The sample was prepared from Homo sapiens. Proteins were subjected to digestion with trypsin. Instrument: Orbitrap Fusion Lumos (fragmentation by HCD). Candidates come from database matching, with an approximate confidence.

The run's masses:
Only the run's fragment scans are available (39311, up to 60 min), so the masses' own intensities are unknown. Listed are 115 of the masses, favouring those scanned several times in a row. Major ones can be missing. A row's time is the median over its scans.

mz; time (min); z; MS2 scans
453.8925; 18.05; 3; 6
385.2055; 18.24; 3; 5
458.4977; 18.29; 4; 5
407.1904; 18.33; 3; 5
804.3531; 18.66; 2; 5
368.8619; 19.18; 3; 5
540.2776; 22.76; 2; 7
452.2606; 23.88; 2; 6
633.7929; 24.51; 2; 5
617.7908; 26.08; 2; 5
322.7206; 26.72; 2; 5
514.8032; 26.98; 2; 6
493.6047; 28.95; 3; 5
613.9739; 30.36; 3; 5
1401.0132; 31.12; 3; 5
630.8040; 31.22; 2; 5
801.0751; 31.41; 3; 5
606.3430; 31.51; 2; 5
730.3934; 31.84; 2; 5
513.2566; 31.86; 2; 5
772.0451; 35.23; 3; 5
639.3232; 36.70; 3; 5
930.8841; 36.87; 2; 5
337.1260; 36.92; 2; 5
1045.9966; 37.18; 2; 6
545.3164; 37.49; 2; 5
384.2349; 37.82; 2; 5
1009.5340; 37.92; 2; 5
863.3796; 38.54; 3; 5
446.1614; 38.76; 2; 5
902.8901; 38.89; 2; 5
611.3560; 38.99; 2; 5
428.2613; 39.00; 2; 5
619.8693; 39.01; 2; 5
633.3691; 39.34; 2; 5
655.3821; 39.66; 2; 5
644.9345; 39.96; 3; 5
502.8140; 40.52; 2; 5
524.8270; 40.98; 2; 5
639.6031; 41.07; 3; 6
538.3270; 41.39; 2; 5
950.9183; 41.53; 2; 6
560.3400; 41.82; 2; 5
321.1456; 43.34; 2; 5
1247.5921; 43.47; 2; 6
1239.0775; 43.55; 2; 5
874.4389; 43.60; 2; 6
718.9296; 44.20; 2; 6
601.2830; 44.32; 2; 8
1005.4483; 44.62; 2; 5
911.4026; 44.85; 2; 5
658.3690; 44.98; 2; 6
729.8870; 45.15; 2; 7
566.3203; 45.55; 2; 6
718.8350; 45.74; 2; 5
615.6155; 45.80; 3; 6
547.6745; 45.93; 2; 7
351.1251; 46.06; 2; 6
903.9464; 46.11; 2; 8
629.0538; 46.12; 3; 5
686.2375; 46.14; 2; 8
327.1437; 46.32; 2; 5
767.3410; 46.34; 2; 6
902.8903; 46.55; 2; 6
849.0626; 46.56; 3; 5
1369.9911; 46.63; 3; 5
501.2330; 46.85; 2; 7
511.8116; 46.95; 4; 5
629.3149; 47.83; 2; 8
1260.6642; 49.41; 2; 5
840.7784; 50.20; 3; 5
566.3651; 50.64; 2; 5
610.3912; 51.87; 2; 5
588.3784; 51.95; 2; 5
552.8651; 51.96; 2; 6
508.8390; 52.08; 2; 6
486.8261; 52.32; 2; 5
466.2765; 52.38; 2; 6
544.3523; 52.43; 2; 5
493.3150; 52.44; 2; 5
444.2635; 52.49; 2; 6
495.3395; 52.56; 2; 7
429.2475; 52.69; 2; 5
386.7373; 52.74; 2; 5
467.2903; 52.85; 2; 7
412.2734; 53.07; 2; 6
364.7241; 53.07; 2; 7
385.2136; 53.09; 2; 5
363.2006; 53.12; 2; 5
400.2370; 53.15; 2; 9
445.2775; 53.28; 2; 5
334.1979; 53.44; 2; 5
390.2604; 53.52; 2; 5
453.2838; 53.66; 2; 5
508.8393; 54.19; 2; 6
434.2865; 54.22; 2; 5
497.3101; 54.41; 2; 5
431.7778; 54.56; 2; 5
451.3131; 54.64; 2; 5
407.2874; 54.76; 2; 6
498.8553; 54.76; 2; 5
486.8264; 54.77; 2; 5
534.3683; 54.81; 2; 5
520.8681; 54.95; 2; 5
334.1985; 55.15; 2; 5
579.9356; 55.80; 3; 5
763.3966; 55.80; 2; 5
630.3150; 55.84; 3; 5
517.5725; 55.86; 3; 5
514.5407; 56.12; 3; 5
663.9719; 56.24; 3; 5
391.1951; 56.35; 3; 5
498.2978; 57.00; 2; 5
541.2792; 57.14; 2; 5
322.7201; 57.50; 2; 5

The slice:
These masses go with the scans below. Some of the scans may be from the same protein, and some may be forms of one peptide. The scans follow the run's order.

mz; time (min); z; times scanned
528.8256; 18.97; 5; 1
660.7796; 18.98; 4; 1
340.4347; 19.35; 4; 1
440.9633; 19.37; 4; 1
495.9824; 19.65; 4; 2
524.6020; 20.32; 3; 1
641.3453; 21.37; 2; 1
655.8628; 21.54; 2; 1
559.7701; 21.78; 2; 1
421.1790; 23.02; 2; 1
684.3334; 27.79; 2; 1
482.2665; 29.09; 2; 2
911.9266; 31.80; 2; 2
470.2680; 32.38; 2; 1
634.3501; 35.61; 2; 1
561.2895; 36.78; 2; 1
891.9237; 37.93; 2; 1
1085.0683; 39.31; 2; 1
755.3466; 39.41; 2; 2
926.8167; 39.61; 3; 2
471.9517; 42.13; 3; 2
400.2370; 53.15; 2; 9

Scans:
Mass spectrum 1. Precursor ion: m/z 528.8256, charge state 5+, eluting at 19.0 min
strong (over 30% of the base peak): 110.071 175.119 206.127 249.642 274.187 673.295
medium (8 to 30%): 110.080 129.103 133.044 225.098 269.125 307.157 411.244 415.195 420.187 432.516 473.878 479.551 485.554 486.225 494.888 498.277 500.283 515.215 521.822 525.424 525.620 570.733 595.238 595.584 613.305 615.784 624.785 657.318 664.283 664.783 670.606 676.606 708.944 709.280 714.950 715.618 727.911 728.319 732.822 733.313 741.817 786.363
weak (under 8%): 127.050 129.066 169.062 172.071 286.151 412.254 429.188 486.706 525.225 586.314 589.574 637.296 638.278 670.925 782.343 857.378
First choice: ERELEEC[Carbamidomethyl]QRN[Deamidated]HEGDEDDSHVR
How sure: fairly high, 95%
Identified fragments: 175.119 is y1, 274.187 is y2, 411.244 is y3, 206.127 is y3^2, 498.277 is y4, 249.642 is y4^2, 613.305 is y5, 307.157 is y5^2, 857.378 is y7, 429.188 is y7^2, 486.706 is y8^2, 515.215 is y9^2, 432.516 is y11^3, 286.151 is b2, 415.195 is b3, 657.318 is b5, 786.363 is b6, 615.784 is b9^2, 673.295 is b10^2, 741.817 is b11^2, 494.888 is b11^3, 595.238 is b14^3, 676.606 is b16^3, 714.950 is b17^3, 420.187 is y7-H2O^2, 570.733 is y10-H2O^2, 269.125 is b2-NH3, 664.283 is b10-H2O^2, 664.783 is b10-NH3^2, 732.822 is b11-H2O^2, 733.313 is b11-NH3^2, 525.225 is parent-H2O^5, 525.424 is parent-NH3^5, 225.098 is int(SH), 110.071 is imm. H, 133.044 is imm. C(cam), 525.620 is parent-NH3^5 iso1

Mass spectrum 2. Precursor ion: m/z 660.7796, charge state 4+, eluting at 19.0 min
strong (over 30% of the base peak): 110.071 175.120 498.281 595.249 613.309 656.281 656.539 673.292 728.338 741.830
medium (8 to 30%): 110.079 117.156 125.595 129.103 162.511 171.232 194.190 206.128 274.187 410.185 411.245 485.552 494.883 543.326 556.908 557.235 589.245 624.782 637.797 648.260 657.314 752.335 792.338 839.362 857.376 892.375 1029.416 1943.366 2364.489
The same neutral mass as scan 1, in a different charge state and at about the same time. Recurring here: that scan's b14^3, y1, y2, y3, y3^2, y4, y5 and y7.
First choice: ERELEEC[Carbamidomethyl]QRN[Deamidated]HEGDEDDSHVR
How sure: fairly high, 90%
Could also be: ERELEEC[Carbamidomethyl]Q[Deamidated]RNHEGDEDDSHVR (very low, 5%)
Positional isomers that this scan does not fully resolve.
Identified fragments (first sequence): 175.120 is y1, 274.187 is y2, 411.245 is y3, 206.128 is y3^2, 498.281 is y4, 613.309 is y5, 728.338 is y6, 857.376 is y7, 1029.416 is y9, 648.260 is y11^2, 557.235 is y18^4, 657.314 is b5, 673.292 is b10^2, 741.830 is b11^2, 494.883 is b11^3, 556.908 is b13^3, 892.375 is b14^2, 595.249 is b14^3, 839.362 is y7-H2O, 656.281 is parent-H2O^4, 110.071 is imm. H

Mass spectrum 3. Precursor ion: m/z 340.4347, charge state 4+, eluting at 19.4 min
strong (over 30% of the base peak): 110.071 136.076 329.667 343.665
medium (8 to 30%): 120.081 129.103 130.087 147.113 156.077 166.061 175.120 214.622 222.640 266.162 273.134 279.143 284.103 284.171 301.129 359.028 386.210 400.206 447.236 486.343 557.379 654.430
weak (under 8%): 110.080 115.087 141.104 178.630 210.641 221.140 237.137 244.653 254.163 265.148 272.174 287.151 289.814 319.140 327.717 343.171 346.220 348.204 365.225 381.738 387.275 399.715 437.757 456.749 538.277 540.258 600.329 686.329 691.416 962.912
First choice: RRDEELIYHK
How sure: high, 99%
Identified fragments: 147.113 is y1, 284.171 is y2, 447.236 is y3, 214.622 is b3^2, 279.143 is b4^2, 686.329 is b5, 343.665 is b5^2, 400.206 is b6^2, 456.749 is b7^2, 538.277 is b8^2, 129.103 is y1-H2O, 130.087 is y1-NH3, 266.162 is y2-H2O, 540.258 is b4-NH3, 273.134 is int(YH-CO), 301.129 is int(YH), 110.071 is imm. H, 136.076 is imm. Y

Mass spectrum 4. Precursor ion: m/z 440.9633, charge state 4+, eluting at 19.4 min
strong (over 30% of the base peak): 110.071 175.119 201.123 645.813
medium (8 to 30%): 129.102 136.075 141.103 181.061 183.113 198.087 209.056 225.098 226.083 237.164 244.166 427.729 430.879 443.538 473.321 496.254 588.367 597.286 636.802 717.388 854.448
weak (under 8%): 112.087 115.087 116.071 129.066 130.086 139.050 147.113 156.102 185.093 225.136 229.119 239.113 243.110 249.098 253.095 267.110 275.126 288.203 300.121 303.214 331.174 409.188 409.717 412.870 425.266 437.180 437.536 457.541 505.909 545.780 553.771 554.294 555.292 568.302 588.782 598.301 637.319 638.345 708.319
First choice: DLQNPSDHHEDGIKR
How sure: high, 99%
Identified fragments: 175.119 is y1, 303.214 is y2, 473.321 is y4, 237.164 is y4^2, 717.388 is y6, 854.448 is y7, 427.729 is y7^2, 496.254 is y8^2, 331.174 is y8^3, 553.771 is y9^2, 597.286 is y10^2, 645.813 is y11^2, 430.879 is y11^3, 229.119 is b2, 636.802 is y11-H2O^2, 201.123 is a2, 185.093 is int(PS), 225.098 is int(DH-CO), 239.113 is int(HE-CO), 243.110 is int(QN), 249.098 is int(HE-H2O), 253.095 is int(DH), 267.110 is int(HE), 275.126 is int(HH), 300.121 is int(PSD), 437.180 is int(PSDH), 110.071 is imm. H, 112.087 is imm. R-NH3

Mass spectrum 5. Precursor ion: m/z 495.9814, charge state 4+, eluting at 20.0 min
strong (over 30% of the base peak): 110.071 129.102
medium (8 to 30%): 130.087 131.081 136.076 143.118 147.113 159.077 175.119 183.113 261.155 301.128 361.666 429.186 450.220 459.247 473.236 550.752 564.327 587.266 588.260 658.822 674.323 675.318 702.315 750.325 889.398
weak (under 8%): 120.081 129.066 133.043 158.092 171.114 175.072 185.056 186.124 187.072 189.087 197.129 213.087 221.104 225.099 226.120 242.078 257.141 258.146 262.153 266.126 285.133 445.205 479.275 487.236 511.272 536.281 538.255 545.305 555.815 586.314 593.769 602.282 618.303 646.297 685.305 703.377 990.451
First choice: SAYHQYLQTSQSHSSEK
How sure: high, 99%
Identified fragments: 147.113 is y1, 450.220 is y4, 889.398 is y8, 445.205 is y8^2, 990.451 is y9, 159.077 is b2, 587.266 is b5, 750.325 is b6, 129.102 is y1-H2O, 130.087 is y1-NH3, 258.146 is y2-H2O, 550.752 is y10-H2O^2, 487.236 is b8-H2O^2, 131.081 is a2, 175.072 is int(SS), 189.087 is int(TS), 225.099 is int(SH), 266.126 is int(HQ), 301.128 is int(YH), 429.186 is int(YHQ), 110.071 is imm. H, 136.076 is imm. Y

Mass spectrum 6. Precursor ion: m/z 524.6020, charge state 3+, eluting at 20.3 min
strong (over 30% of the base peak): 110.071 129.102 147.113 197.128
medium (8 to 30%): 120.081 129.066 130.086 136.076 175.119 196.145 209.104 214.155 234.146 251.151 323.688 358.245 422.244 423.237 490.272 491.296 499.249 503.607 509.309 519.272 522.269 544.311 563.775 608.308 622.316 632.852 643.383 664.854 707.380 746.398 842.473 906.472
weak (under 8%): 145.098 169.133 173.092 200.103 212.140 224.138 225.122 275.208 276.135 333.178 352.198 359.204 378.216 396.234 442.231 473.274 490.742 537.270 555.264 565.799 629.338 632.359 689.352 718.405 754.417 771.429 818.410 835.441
First choice: RFQSINHNEIGEK
How sure: high, 99%
Identified fragments: 147.113 is y1, 333.178 is y3, 689.352 is y6, 519.272 is b4, 632.359 is b5, 746.398 is b6, 442.231 is b7^2, 499.249 is b8^2, 563.775 is b9^2, 129.102 is y1-H2O, 130.086 is y1-NH3, 490.742 is b8-NH3^2, 555.264 is b9-NH3^2, 718.405 is a6, 110.071 is imm. H, 120.081 is imm. F

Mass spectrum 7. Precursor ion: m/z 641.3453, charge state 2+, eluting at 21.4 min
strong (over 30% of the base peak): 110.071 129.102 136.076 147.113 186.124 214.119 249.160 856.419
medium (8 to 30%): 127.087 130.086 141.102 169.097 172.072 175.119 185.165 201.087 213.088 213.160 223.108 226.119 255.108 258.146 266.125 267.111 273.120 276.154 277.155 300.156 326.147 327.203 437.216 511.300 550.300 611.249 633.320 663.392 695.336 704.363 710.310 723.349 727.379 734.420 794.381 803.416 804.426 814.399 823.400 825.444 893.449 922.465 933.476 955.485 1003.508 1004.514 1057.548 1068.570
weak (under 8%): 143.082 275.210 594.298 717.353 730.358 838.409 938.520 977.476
First choice: GNTALHEAVIEK
How sure: high, 99%
Identified fragments: 147.113 is y1, 276.154 is y2, 825.444 is y7, 938.520 is y8, 172.072 is b2, 273.120 is b3, 594.298 is b6, 723.349 is b7, 794.381 is b8, 893.449 is b9, 129.102 is y1-H2O, 130.086 is y1-NH3, 258.146 is y2-H2O, 255.108 is b3-H2O, 326.147 is b4-H2O, 300.156 is int(EAV), 437.216 is int(HEAV), 110.071 is imm. H
Apparently also in the isolation window: NVLVESEHQVK, 2+, precursor 641.34. Ions: 214.119 is b2, 327.203 is b3, 511.300 is y4, 856.419 is y7, 955.485 is y8, 1068.570 is y9

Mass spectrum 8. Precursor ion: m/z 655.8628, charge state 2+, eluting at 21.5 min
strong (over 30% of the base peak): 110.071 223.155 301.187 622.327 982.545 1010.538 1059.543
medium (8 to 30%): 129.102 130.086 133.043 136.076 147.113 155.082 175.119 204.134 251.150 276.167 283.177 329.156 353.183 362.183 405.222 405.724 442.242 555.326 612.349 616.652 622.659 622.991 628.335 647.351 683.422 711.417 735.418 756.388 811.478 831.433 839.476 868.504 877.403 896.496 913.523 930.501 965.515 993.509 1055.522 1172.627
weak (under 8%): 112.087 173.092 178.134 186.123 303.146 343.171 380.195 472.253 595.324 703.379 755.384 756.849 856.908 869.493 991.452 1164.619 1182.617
First choice: RGDIIGVQGNPGK
How sure: high, 99%
Identified fragments: 147.113 is y1, 204.134 is y2, 301.187 is y3, 472.253 is y5, 869.493 is y9, 329.156 is b3, 442.242 is b4, 555.326 is b5, 612.349 is b6, 711.417 is b7, 839.476 is b8, 896.496 is b9, 1010.538 is b10, 1164.619 is b12, 129.102 is y1-H2O, 130.086 is y1-NH3, 186.123 is y2-H2O, 283.177 is y3-H2O, 595.324 is b6-NH3, 993.509 is b10-NH3, 683.422 is a7, 811.478 is a8, 868.504 is a9, 982.545 is a10, 647.351 is parent-NH3^2, 112.087 is imm. R-NH3

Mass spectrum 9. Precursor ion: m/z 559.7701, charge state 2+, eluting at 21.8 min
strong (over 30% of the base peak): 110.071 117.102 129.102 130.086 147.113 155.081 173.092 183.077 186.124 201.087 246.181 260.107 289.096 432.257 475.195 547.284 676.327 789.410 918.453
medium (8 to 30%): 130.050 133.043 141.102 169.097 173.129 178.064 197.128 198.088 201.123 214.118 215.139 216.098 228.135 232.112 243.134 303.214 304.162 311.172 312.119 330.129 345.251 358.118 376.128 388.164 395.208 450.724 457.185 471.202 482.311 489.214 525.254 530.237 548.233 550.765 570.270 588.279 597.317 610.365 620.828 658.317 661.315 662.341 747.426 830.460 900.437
First choice: EAEKVEEER
How sure: high, 99%
Identified fragments: 304.162 is y2, 661.315 is y5, 789.410 is y6, 395.208 is y6^2, 918.453 is y7, 201.087 is b2, 330.129 is b3, 900.437 is y7-H2O, 450.724 is y7-H2O^2, 183.077 is b2-H2O, 312.119 is b3-H2O, 173.092 is a2, 550.765 is parent-H2O^2

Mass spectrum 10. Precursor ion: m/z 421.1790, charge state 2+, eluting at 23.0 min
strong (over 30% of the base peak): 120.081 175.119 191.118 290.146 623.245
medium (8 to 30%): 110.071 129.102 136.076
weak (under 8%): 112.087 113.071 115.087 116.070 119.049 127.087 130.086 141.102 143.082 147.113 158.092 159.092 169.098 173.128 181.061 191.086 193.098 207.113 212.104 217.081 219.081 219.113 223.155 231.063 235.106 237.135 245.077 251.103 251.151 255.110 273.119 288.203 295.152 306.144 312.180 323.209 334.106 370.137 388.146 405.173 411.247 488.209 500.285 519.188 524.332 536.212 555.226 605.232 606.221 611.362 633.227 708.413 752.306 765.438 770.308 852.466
First choice: AFSMDDR
How sure: high, 99%
Identified fragments: 175.119 is y1, 290.146 is y2, 405.173 is y3, 536.212 is y4, 623.245 is y5, 770.308 is y6, 219.113 is b2, 306.144 is b3, 158.092 is y1-NH3, 273.119 is y2-NH3, 388.146 is y3-NH3, 519.188 is y4-NH3, 605.232 is y5-H2O, 606.221 is y5-NH3, 752.306 is y6-H2O, 191.118 is a2, 191.086 is int(SM-CO), 207.113 is int(FS-CO), 219.081 is int(SM), 231.063 is int(DD), 235.106 is int(FS), 334.106 is int(SMD), 112.087 is imm. R-NH3, 120.081 is imm. F

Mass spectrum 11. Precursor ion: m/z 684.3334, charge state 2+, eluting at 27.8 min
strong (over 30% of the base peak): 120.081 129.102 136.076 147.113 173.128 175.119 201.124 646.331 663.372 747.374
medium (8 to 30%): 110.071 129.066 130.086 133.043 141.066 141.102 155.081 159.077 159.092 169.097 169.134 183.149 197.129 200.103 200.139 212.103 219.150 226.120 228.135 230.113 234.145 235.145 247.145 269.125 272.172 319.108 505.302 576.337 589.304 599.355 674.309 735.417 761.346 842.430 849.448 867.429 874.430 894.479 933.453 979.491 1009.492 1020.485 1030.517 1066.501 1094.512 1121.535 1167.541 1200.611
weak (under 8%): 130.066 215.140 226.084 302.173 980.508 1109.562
First choice: SLTGC[Carbamidomethyl]WSAGTISK
How sure: high, 99%
Identified fragments: 147.113 is y1, 234.145 is y2, 505.302 is y5, 576.337 is y6, 663.372 is y7, 849.448 is y8, 1066.501 is y10, 1167.541 is y11, 201.124 is b2, 302.173 is b3, 129.102 is y1-H2O, 130.086 is y1-NH3, 173.128 is a2, 212.103 is int(AGT-H2O), 230.113 is int(AGT), 319.108 is int(TGC[Carbamidomethyl]), 133.043 is imm. C(cam), 159.092 is imm. W

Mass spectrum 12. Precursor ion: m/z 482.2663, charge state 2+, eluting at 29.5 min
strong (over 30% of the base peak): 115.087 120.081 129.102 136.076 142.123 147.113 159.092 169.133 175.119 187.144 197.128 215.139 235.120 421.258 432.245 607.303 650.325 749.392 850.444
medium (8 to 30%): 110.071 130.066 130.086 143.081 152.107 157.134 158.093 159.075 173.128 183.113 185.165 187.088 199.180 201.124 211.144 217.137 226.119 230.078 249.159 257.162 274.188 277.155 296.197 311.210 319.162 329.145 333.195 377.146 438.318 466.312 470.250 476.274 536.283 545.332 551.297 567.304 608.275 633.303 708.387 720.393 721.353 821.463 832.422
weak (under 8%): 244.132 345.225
First choice: LTVNDFVR
How sure: high, 99%
Identified fragments: 175.119 is y1, 274.188 is y2, 421.258 is y3, 536.283 is y4, 650.325 is y5, 749.392 is y6, 850.444 is y7, 215.139 is b2, 158.093 is y1-NH3, 257.162 is y2-NH3, 633.303 is y5-NH3, 197.128 is b2-H2O, 296.197 is b3-H2O, 187.144 is a2, 329.145 is int(VND), 377.146 is int(NDF), 120.081 is imm. F
Apparently also in the isolation window: AATLMMLGR, 2+, precursor 482.26. Ions: 143.081 is b2, 244.132 is b3, 345.225 is y3, 607.303 is y5, 720.393 is y6

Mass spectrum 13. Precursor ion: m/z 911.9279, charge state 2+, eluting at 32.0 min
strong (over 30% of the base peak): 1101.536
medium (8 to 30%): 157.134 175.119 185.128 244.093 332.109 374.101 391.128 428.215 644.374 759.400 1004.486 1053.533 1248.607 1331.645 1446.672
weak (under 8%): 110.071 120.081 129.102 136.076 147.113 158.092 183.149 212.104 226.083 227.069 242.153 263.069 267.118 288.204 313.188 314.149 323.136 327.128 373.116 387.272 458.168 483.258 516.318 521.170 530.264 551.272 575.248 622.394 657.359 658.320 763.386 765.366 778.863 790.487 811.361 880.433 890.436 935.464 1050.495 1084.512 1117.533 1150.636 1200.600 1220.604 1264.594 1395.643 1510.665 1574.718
First choice: AIQDM[Oxidation]FPNMDQEVIR
How sure: high, 99%
Identified fragments: 175.119 is y1, 288.204 is y2, 387.272 is y3, 516.318 is y4, 644.374 is y5, 759.400 is y6, 890.436 is y7, 1004.486 is y8, 1101.536 is y9, 551.272 is y9^2, 1248.607 is y10, 1395.643 is y11, 1510.665 is y12, 185.128 is b2, 313.188 is b3, 428.215 is b4, 575.248 is b5, 158.092 is y1-NH3, 1084.512 is y9-NH3, 1331.645 is y11-CH4SO, 1446.672 is y12-CH4SO, 811.361 is y13-NH3^2, 658.320 is b6-CH4SO, 157.134 is a2, 212.104 is int(PN), 244.093 is int(QD), 263.069 is int(DM[Oxidation]), 391.128 is int(QDM[Oxidation]), 458.168 is int(PNMD), 120.081 is imm. F

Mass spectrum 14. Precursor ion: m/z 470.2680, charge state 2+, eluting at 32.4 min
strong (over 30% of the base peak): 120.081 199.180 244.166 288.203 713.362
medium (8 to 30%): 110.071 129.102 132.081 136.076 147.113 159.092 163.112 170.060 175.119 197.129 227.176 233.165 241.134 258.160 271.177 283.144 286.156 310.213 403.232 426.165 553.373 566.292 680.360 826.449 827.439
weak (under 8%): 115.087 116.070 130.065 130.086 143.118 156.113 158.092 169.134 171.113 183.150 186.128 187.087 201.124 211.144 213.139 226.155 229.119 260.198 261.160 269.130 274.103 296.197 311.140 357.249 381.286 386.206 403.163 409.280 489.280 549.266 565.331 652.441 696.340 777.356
First choice: LIFYDLR
How sure: fairly high, 95%
Identified fragments: 175.119 is y1, 288.203 is y2, 403.232 is y3, 566.292 is y4, 713.362 is y5, 826.449 is y6, 227.176 is b2, 158.092 is y1-NH3, 271.177 is y2-NH3, 386.206 is y3-NH3, 549.266 is y4-NH3, 696.340 is y5-NH3, 199.180 is a2, 201.124 is int(DL-CO), 229.119 is int(DL), 233.165 is int(IF-CO), 261.160 is int(IF), 283.144 is int(FY-CO), 311.140 is int(FY), 426.165 is int(FYD), 120.081 is imm. F, 136.076 is imm. Y

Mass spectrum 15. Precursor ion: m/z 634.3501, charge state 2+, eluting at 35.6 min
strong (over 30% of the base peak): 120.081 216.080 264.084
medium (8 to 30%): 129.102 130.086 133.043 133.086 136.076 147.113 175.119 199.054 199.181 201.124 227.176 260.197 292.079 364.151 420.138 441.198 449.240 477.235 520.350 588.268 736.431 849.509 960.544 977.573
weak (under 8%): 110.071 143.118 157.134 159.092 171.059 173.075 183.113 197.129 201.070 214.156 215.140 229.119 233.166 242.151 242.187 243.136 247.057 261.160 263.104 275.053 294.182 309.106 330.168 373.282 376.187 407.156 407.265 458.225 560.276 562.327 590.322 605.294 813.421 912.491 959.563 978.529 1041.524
First choice: LLEVYDQLFK
How sure: high, 99%
Identified fragments: 147.113 is y1, 294.182 is y2, 407.265 is y3, 813.421 is y6, 912.491 is y7, 1041.524 is y8, 227.176 is b2, 129.102 is y1-H2O, 130.086 is y1-NH3, 199.181 is a2, 407.156 is int(YDQ), 120.081 is imm. F, 136.076 is imm. Y
Apparently also in the isolation window: C[Carbamidomethyl]MQLTDFILK, 2+, precursor 634.82. Ions: 260.197 is y2, 292.079 is b2, 373.282 is y3, 420.138 is b3, 520.350 is y4, 849.509 is y7, 977.573 is y8

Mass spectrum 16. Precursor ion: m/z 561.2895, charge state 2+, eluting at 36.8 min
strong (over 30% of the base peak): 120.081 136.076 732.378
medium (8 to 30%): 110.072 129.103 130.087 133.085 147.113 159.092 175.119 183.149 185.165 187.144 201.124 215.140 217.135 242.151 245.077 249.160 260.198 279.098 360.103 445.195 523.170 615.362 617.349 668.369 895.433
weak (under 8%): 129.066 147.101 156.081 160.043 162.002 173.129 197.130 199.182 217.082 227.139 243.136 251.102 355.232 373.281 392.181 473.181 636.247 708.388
First choice: [Acetyl]-ALYDEDLLK
How sure: high, 99%
Identified fragments: 147.113 is y1, 260.198 is y2, 373.281 is y3, 617.349 is y5, 732.378 is y6, 895.433 is y7, 227.139 is b2, 129.103 is y1-H2O, 130.087 is y1-NH3, 360.103 is int(DED), 392.181 is int(LYD), 523.170 is int(YDED), 136.076 is imm. Y

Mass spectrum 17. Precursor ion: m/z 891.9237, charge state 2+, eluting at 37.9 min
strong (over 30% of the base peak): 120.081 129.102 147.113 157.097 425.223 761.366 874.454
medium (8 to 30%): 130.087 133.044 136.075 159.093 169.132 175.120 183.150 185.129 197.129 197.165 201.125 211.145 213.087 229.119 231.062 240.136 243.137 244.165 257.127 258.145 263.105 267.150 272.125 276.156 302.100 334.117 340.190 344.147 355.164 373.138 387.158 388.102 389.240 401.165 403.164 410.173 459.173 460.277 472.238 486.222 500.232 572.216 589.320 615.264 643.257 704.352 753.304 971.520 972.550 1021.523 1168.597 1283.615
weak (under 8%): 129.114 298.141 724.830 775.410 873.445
First choice: GVDDLDFFIGDEAIEK
How sure: fairly high, 90%
Identified fragments: 147.113 is y1, 276.156 is y2, 389.240 is y3, 460.277 is y4, 589.320 is y5, 704.352 is y6, 761.366 is y7, 874.454 is y8, 1021.523 is y9, 1168.597 is y10, 1283.615 is y11, 157.097 is b2, 272.125 is b3, 500.232 is b5, 615.264 is b6, 130.087 is y1-NH3, 258.145 is y2-H2O, 129.102 is a2, 472.238 is a5, 185.129 is int(AI), 201.125 is int(DL-CO), 229.119 is int(DL), 231.062 is int(DD), 263.105 is int(DF), 302.100 is int(GDE), 344.147 is int(DDL), 373.138 is int(GDEA), 410.173 is int(DFF), 459.173 is int(DDLD), 120.081 is imm. F

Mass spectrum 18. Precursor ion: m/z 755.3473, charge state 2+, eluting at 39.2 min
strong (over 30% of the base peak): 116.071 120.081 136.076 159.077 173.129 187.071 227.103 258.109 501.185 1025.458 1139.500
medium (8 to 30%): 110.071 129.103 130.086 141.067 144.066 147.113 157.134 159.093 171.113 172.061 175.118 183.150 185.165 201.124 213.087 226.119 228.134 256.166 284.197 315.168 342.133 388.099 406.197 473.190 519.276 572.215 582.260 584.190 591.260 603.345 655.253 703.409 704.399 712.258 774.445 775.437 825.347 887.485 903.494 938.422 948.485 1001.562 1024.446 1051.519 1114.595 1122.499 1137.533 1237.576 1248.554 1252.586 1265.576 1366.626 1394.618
First choice: DAAINSLLQMGEEP with a sodium ion in place of a proton (+21.982 Da) (unlocalised)
How sure: fairly high, 90%
Identified fragments: 116.071 is y1, 712.258 is y6, 825.347 is y7, 938.422 is y8, 1025.458 is y9, 1139.500 is y10, 1252.586 is y11, 187.071 is b2, 258.109 is b3, 1265.576 is b12, 1394.618 is b13, 227.103 is y2-H2O, 1248.554 is b12-NH3, 159.077 is a2, 1366.626 is a13, 173.129 is int(SL-CO), 201.124 is int(SL), 228.134 is int(IN), 256.166 is int(AAI), 315.168 is int(INS)

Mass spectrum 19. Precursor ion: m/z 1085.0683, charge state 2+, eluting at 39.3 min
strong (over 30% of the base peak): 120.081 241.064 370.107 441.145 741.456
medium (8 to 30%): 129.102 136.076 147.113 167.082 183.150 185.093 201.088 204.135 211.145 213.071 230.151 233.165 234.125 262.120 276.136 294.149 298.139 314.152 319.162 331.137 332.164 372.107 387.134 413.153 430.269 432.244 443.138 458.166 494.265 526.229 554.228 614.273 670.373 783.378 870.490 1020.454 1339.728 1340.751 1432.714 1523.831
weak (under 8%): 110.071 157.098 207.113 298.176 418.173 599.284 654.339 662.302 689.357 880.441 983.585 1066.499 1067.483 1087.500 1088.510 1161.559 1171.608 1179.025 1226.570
First choice: NFSSPLPSPAGMLEPLVLDGK
How sure: high, 99%
Identified fragments: 147.113 is y1, 204.135 is y2, 319.162 is y3, 432.244 is y4, 741.456 is y7, 870.490 is y8, 983.585 is y9, 1339.728 is y13, 670.373 is y13^2, 1523.831 is y15, 262.120 is b2, 129.102 is y1-H2O, 331.137 is b3-H2O, 418.173 is b4-H2O, 234.125 is a2, 298.176 is int(SPL), 599.284 is int(PAGMLE), 120.081 is imm. F

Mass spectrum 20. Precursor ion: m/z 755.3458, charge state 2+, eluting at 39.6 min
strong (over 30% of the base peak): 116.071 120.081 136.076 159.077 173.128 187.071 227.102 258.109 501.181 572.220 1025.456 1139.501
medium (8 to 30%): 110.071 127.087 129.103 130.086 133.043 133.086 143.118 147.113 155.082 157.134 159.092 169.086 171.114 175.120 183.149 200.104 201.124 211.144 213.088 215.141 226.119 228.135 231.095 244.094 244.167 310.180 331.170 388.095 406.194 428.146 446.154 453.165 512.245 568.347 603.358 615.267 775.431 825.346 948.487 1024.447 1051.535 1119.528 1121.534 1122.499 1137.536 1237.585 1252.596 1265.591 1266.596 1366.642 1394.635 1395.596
Same precursor as scan 18 and at about the same time. Shared peaks include that scan's b3, b12, b13, y1, y7, y9, y10 and y11.
First choice: DAAINSLLQMGEEP and a sodium ion in place of a proton (+21.982 Da), position not fixed by the fragments
How sure: fairly high, 90%
Identified fragments: 116.071 is y1, 453.165 is y4, 825.346 is y7, 1025.456 is y9, 1139.501 is y10, 1252.596 is y11, 187.071 is b2, 258.109 is b3, 1265.591 is b12, 1394.635 is b13, 227.102 is y2-H2O, 159.077 is a2, 1237.585 is a12, 1266.596 is b12 iso1

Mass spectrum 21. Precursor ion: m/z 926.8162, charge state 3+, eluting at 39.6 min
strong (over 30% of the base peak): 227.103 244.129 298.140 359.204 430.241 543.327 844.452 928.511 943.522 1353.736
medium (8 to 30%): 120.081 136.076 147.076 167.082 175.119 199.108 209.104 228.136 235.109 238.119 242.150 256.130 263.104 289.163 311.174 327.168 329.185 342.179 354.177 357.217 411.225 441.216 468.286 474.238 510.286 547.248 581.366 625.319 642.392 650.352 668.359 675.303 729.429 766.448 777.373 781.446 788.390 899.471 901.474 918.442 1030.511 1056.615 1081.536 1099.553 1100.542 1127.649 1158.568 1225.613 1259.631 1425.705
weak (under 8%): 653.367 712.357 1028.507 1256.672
First choice: EAPGSLLLC[Carbamidomethyl]SAPSAAPEALVDSVIAPSR
How sure: high, 99%
Identified fragments: 175.119 is y1, 359.204 is y3, 430.241 is y4, 543.327 is y5, 642.392 is y6, 729.429 is y7, 844.452 is y8, 943.522 is y9, 1056.615 is y10, 1127.649 is y11, 1256.672 is y12, 1353.736 is y13, 298.140 is b3, 668.359 is b7, 781.446 is b8, 1028.507 is b10, 1099.553 is b11, 1425.705 is b15, 342.179 is y3-NH3, 650.352 is b7-H2O, 1081.536 is b11-H2O, 199.108 is int(PE-CO), 227.103 is int(PE), 238.119 is int(SAP-H2O), 256.130 is int(SAP), 327.168 is int(APSA), 411.225 is int(PEAL), 474.238 is int(LLC[Carbamidomethyl]S), 581.366 is int(PGSLLL), 625.319 is int(PEALVD)

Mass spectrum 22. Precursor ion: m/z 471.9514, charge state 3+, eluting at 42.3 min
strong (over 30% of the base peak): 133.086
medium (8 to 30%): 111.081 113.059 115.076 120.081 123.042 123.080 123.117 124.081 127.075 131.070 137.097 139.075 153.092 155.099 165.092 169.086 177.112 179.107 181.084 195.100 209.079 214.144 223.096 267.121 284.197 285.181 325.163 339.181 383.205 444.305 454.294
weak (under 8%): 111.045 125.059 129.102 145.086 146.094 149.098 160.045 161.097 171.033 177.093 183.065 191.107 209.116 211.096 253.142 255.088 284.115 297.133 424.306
First choice: no confident match

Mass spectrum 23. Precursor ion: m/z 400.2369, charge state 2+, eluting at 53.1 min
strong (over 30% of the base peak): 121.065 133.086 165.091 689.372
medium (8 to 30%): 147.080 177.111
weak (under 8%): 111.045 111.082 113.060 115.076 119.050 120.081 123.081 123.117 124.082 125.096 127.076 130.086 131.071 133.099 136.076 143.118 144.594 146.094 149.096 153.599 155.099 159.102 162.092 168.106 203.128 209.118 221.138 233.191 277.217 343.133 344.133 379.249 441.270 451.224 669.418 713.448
First choice: none found

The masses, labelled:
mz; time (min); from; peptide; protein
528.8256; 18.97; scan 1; ERELEEC[Carbamidomethyl]QRN[Deamidated]HEGDEDDSHVR; STUB1
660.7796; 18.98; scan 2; ERELEEC[Carbamidomethyl]QRN[Deamidated]HEGDEDDSHVR (site uncertain); STUB1
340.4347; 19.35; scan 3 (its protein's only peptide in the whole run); RRDEELIYHK; ECE1 (rests on one peptide)
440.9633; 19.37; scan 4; DLQNPSDHHEDGIKR; CRYBG3
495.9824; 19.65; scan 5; SAYHQYLQTSQSHSSEK; CRYBG3
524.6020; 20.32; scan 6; RFQSINHNEIGEK; CRYBG3
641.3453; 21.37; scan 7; GNTALHEAVIEK; ANKRD27
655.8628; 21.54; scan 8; RGDIIGVQGNPGK; KARS1
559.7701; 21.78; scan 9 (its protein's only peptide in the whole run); EAEKVEEER; HMBOX1 (rests on one peptide)
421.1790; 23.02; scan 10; AFSMDDR; TOLLIP
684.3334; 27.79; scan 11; SLTGC[Carbamidomethyl]WSAGTISK; KRT80 (or a close relative), a contaminant
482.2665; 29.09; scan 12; LTVNDFVR; SLC25A13 (or a close relative)
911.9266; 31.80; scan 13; AIQDM[Oxidation]FPNMDQEVIR; TOLLIP
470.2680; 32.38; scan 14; LIFYDLR; KARS1 (or a close relative)
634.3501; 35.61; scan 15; LLEVYDQLFK; NUP155
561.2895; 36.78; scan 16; [Acetyl]-ALYDEDLLK; ANKRD27
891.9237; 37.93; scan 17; GVDDLDFFIGDEAIEK; -
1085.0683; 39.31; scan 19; NFSSPLPSPAGMLEPLVLDGK; MAP4K2
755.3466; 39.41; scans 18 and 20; DAAINSLLQMGEEP with a sodium ion in place of a proton (+21.982 Da); the site is not settled; TOLLIP
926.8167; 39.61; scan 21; EAPGSLLLC[Carbamidomethyl]SAPSAAPEALVDSVIAPSR; ALKBH4
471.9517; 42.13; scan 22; unassigned; -
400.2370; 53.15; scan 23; unassigned; -

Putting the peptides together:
- Scans 4, 5 and 6: 3 peptides of Very large A-kinase anchor protein (CRYBG3, Q68DQ2). These scans cover residues 155-169, 885-897 and 2235-2251 of its 2970 residues.
- Scans 7 and 16: 2 peptides of Ankyrin repeat domain-containing protein 27 (ANKRD27, Q96NW4). These scans cover residues 2-10 and 843-854 of its 1050 residues.
- Scans 8 and 14: 2 peptides of Lysine--tRNA ligase (KARS1, Q15046). These scans cover residues 142-148 and 178-190 of its 597 residues. 1 of the peptides could also come from a close relative.
- Scans 10, 13, 18 and 20: 3 peptides of Toll-interacting protein (TOLLIP, Q9H0E2). These scans cover residues 124-130, 236-250 and 261-274 of its 274 residues.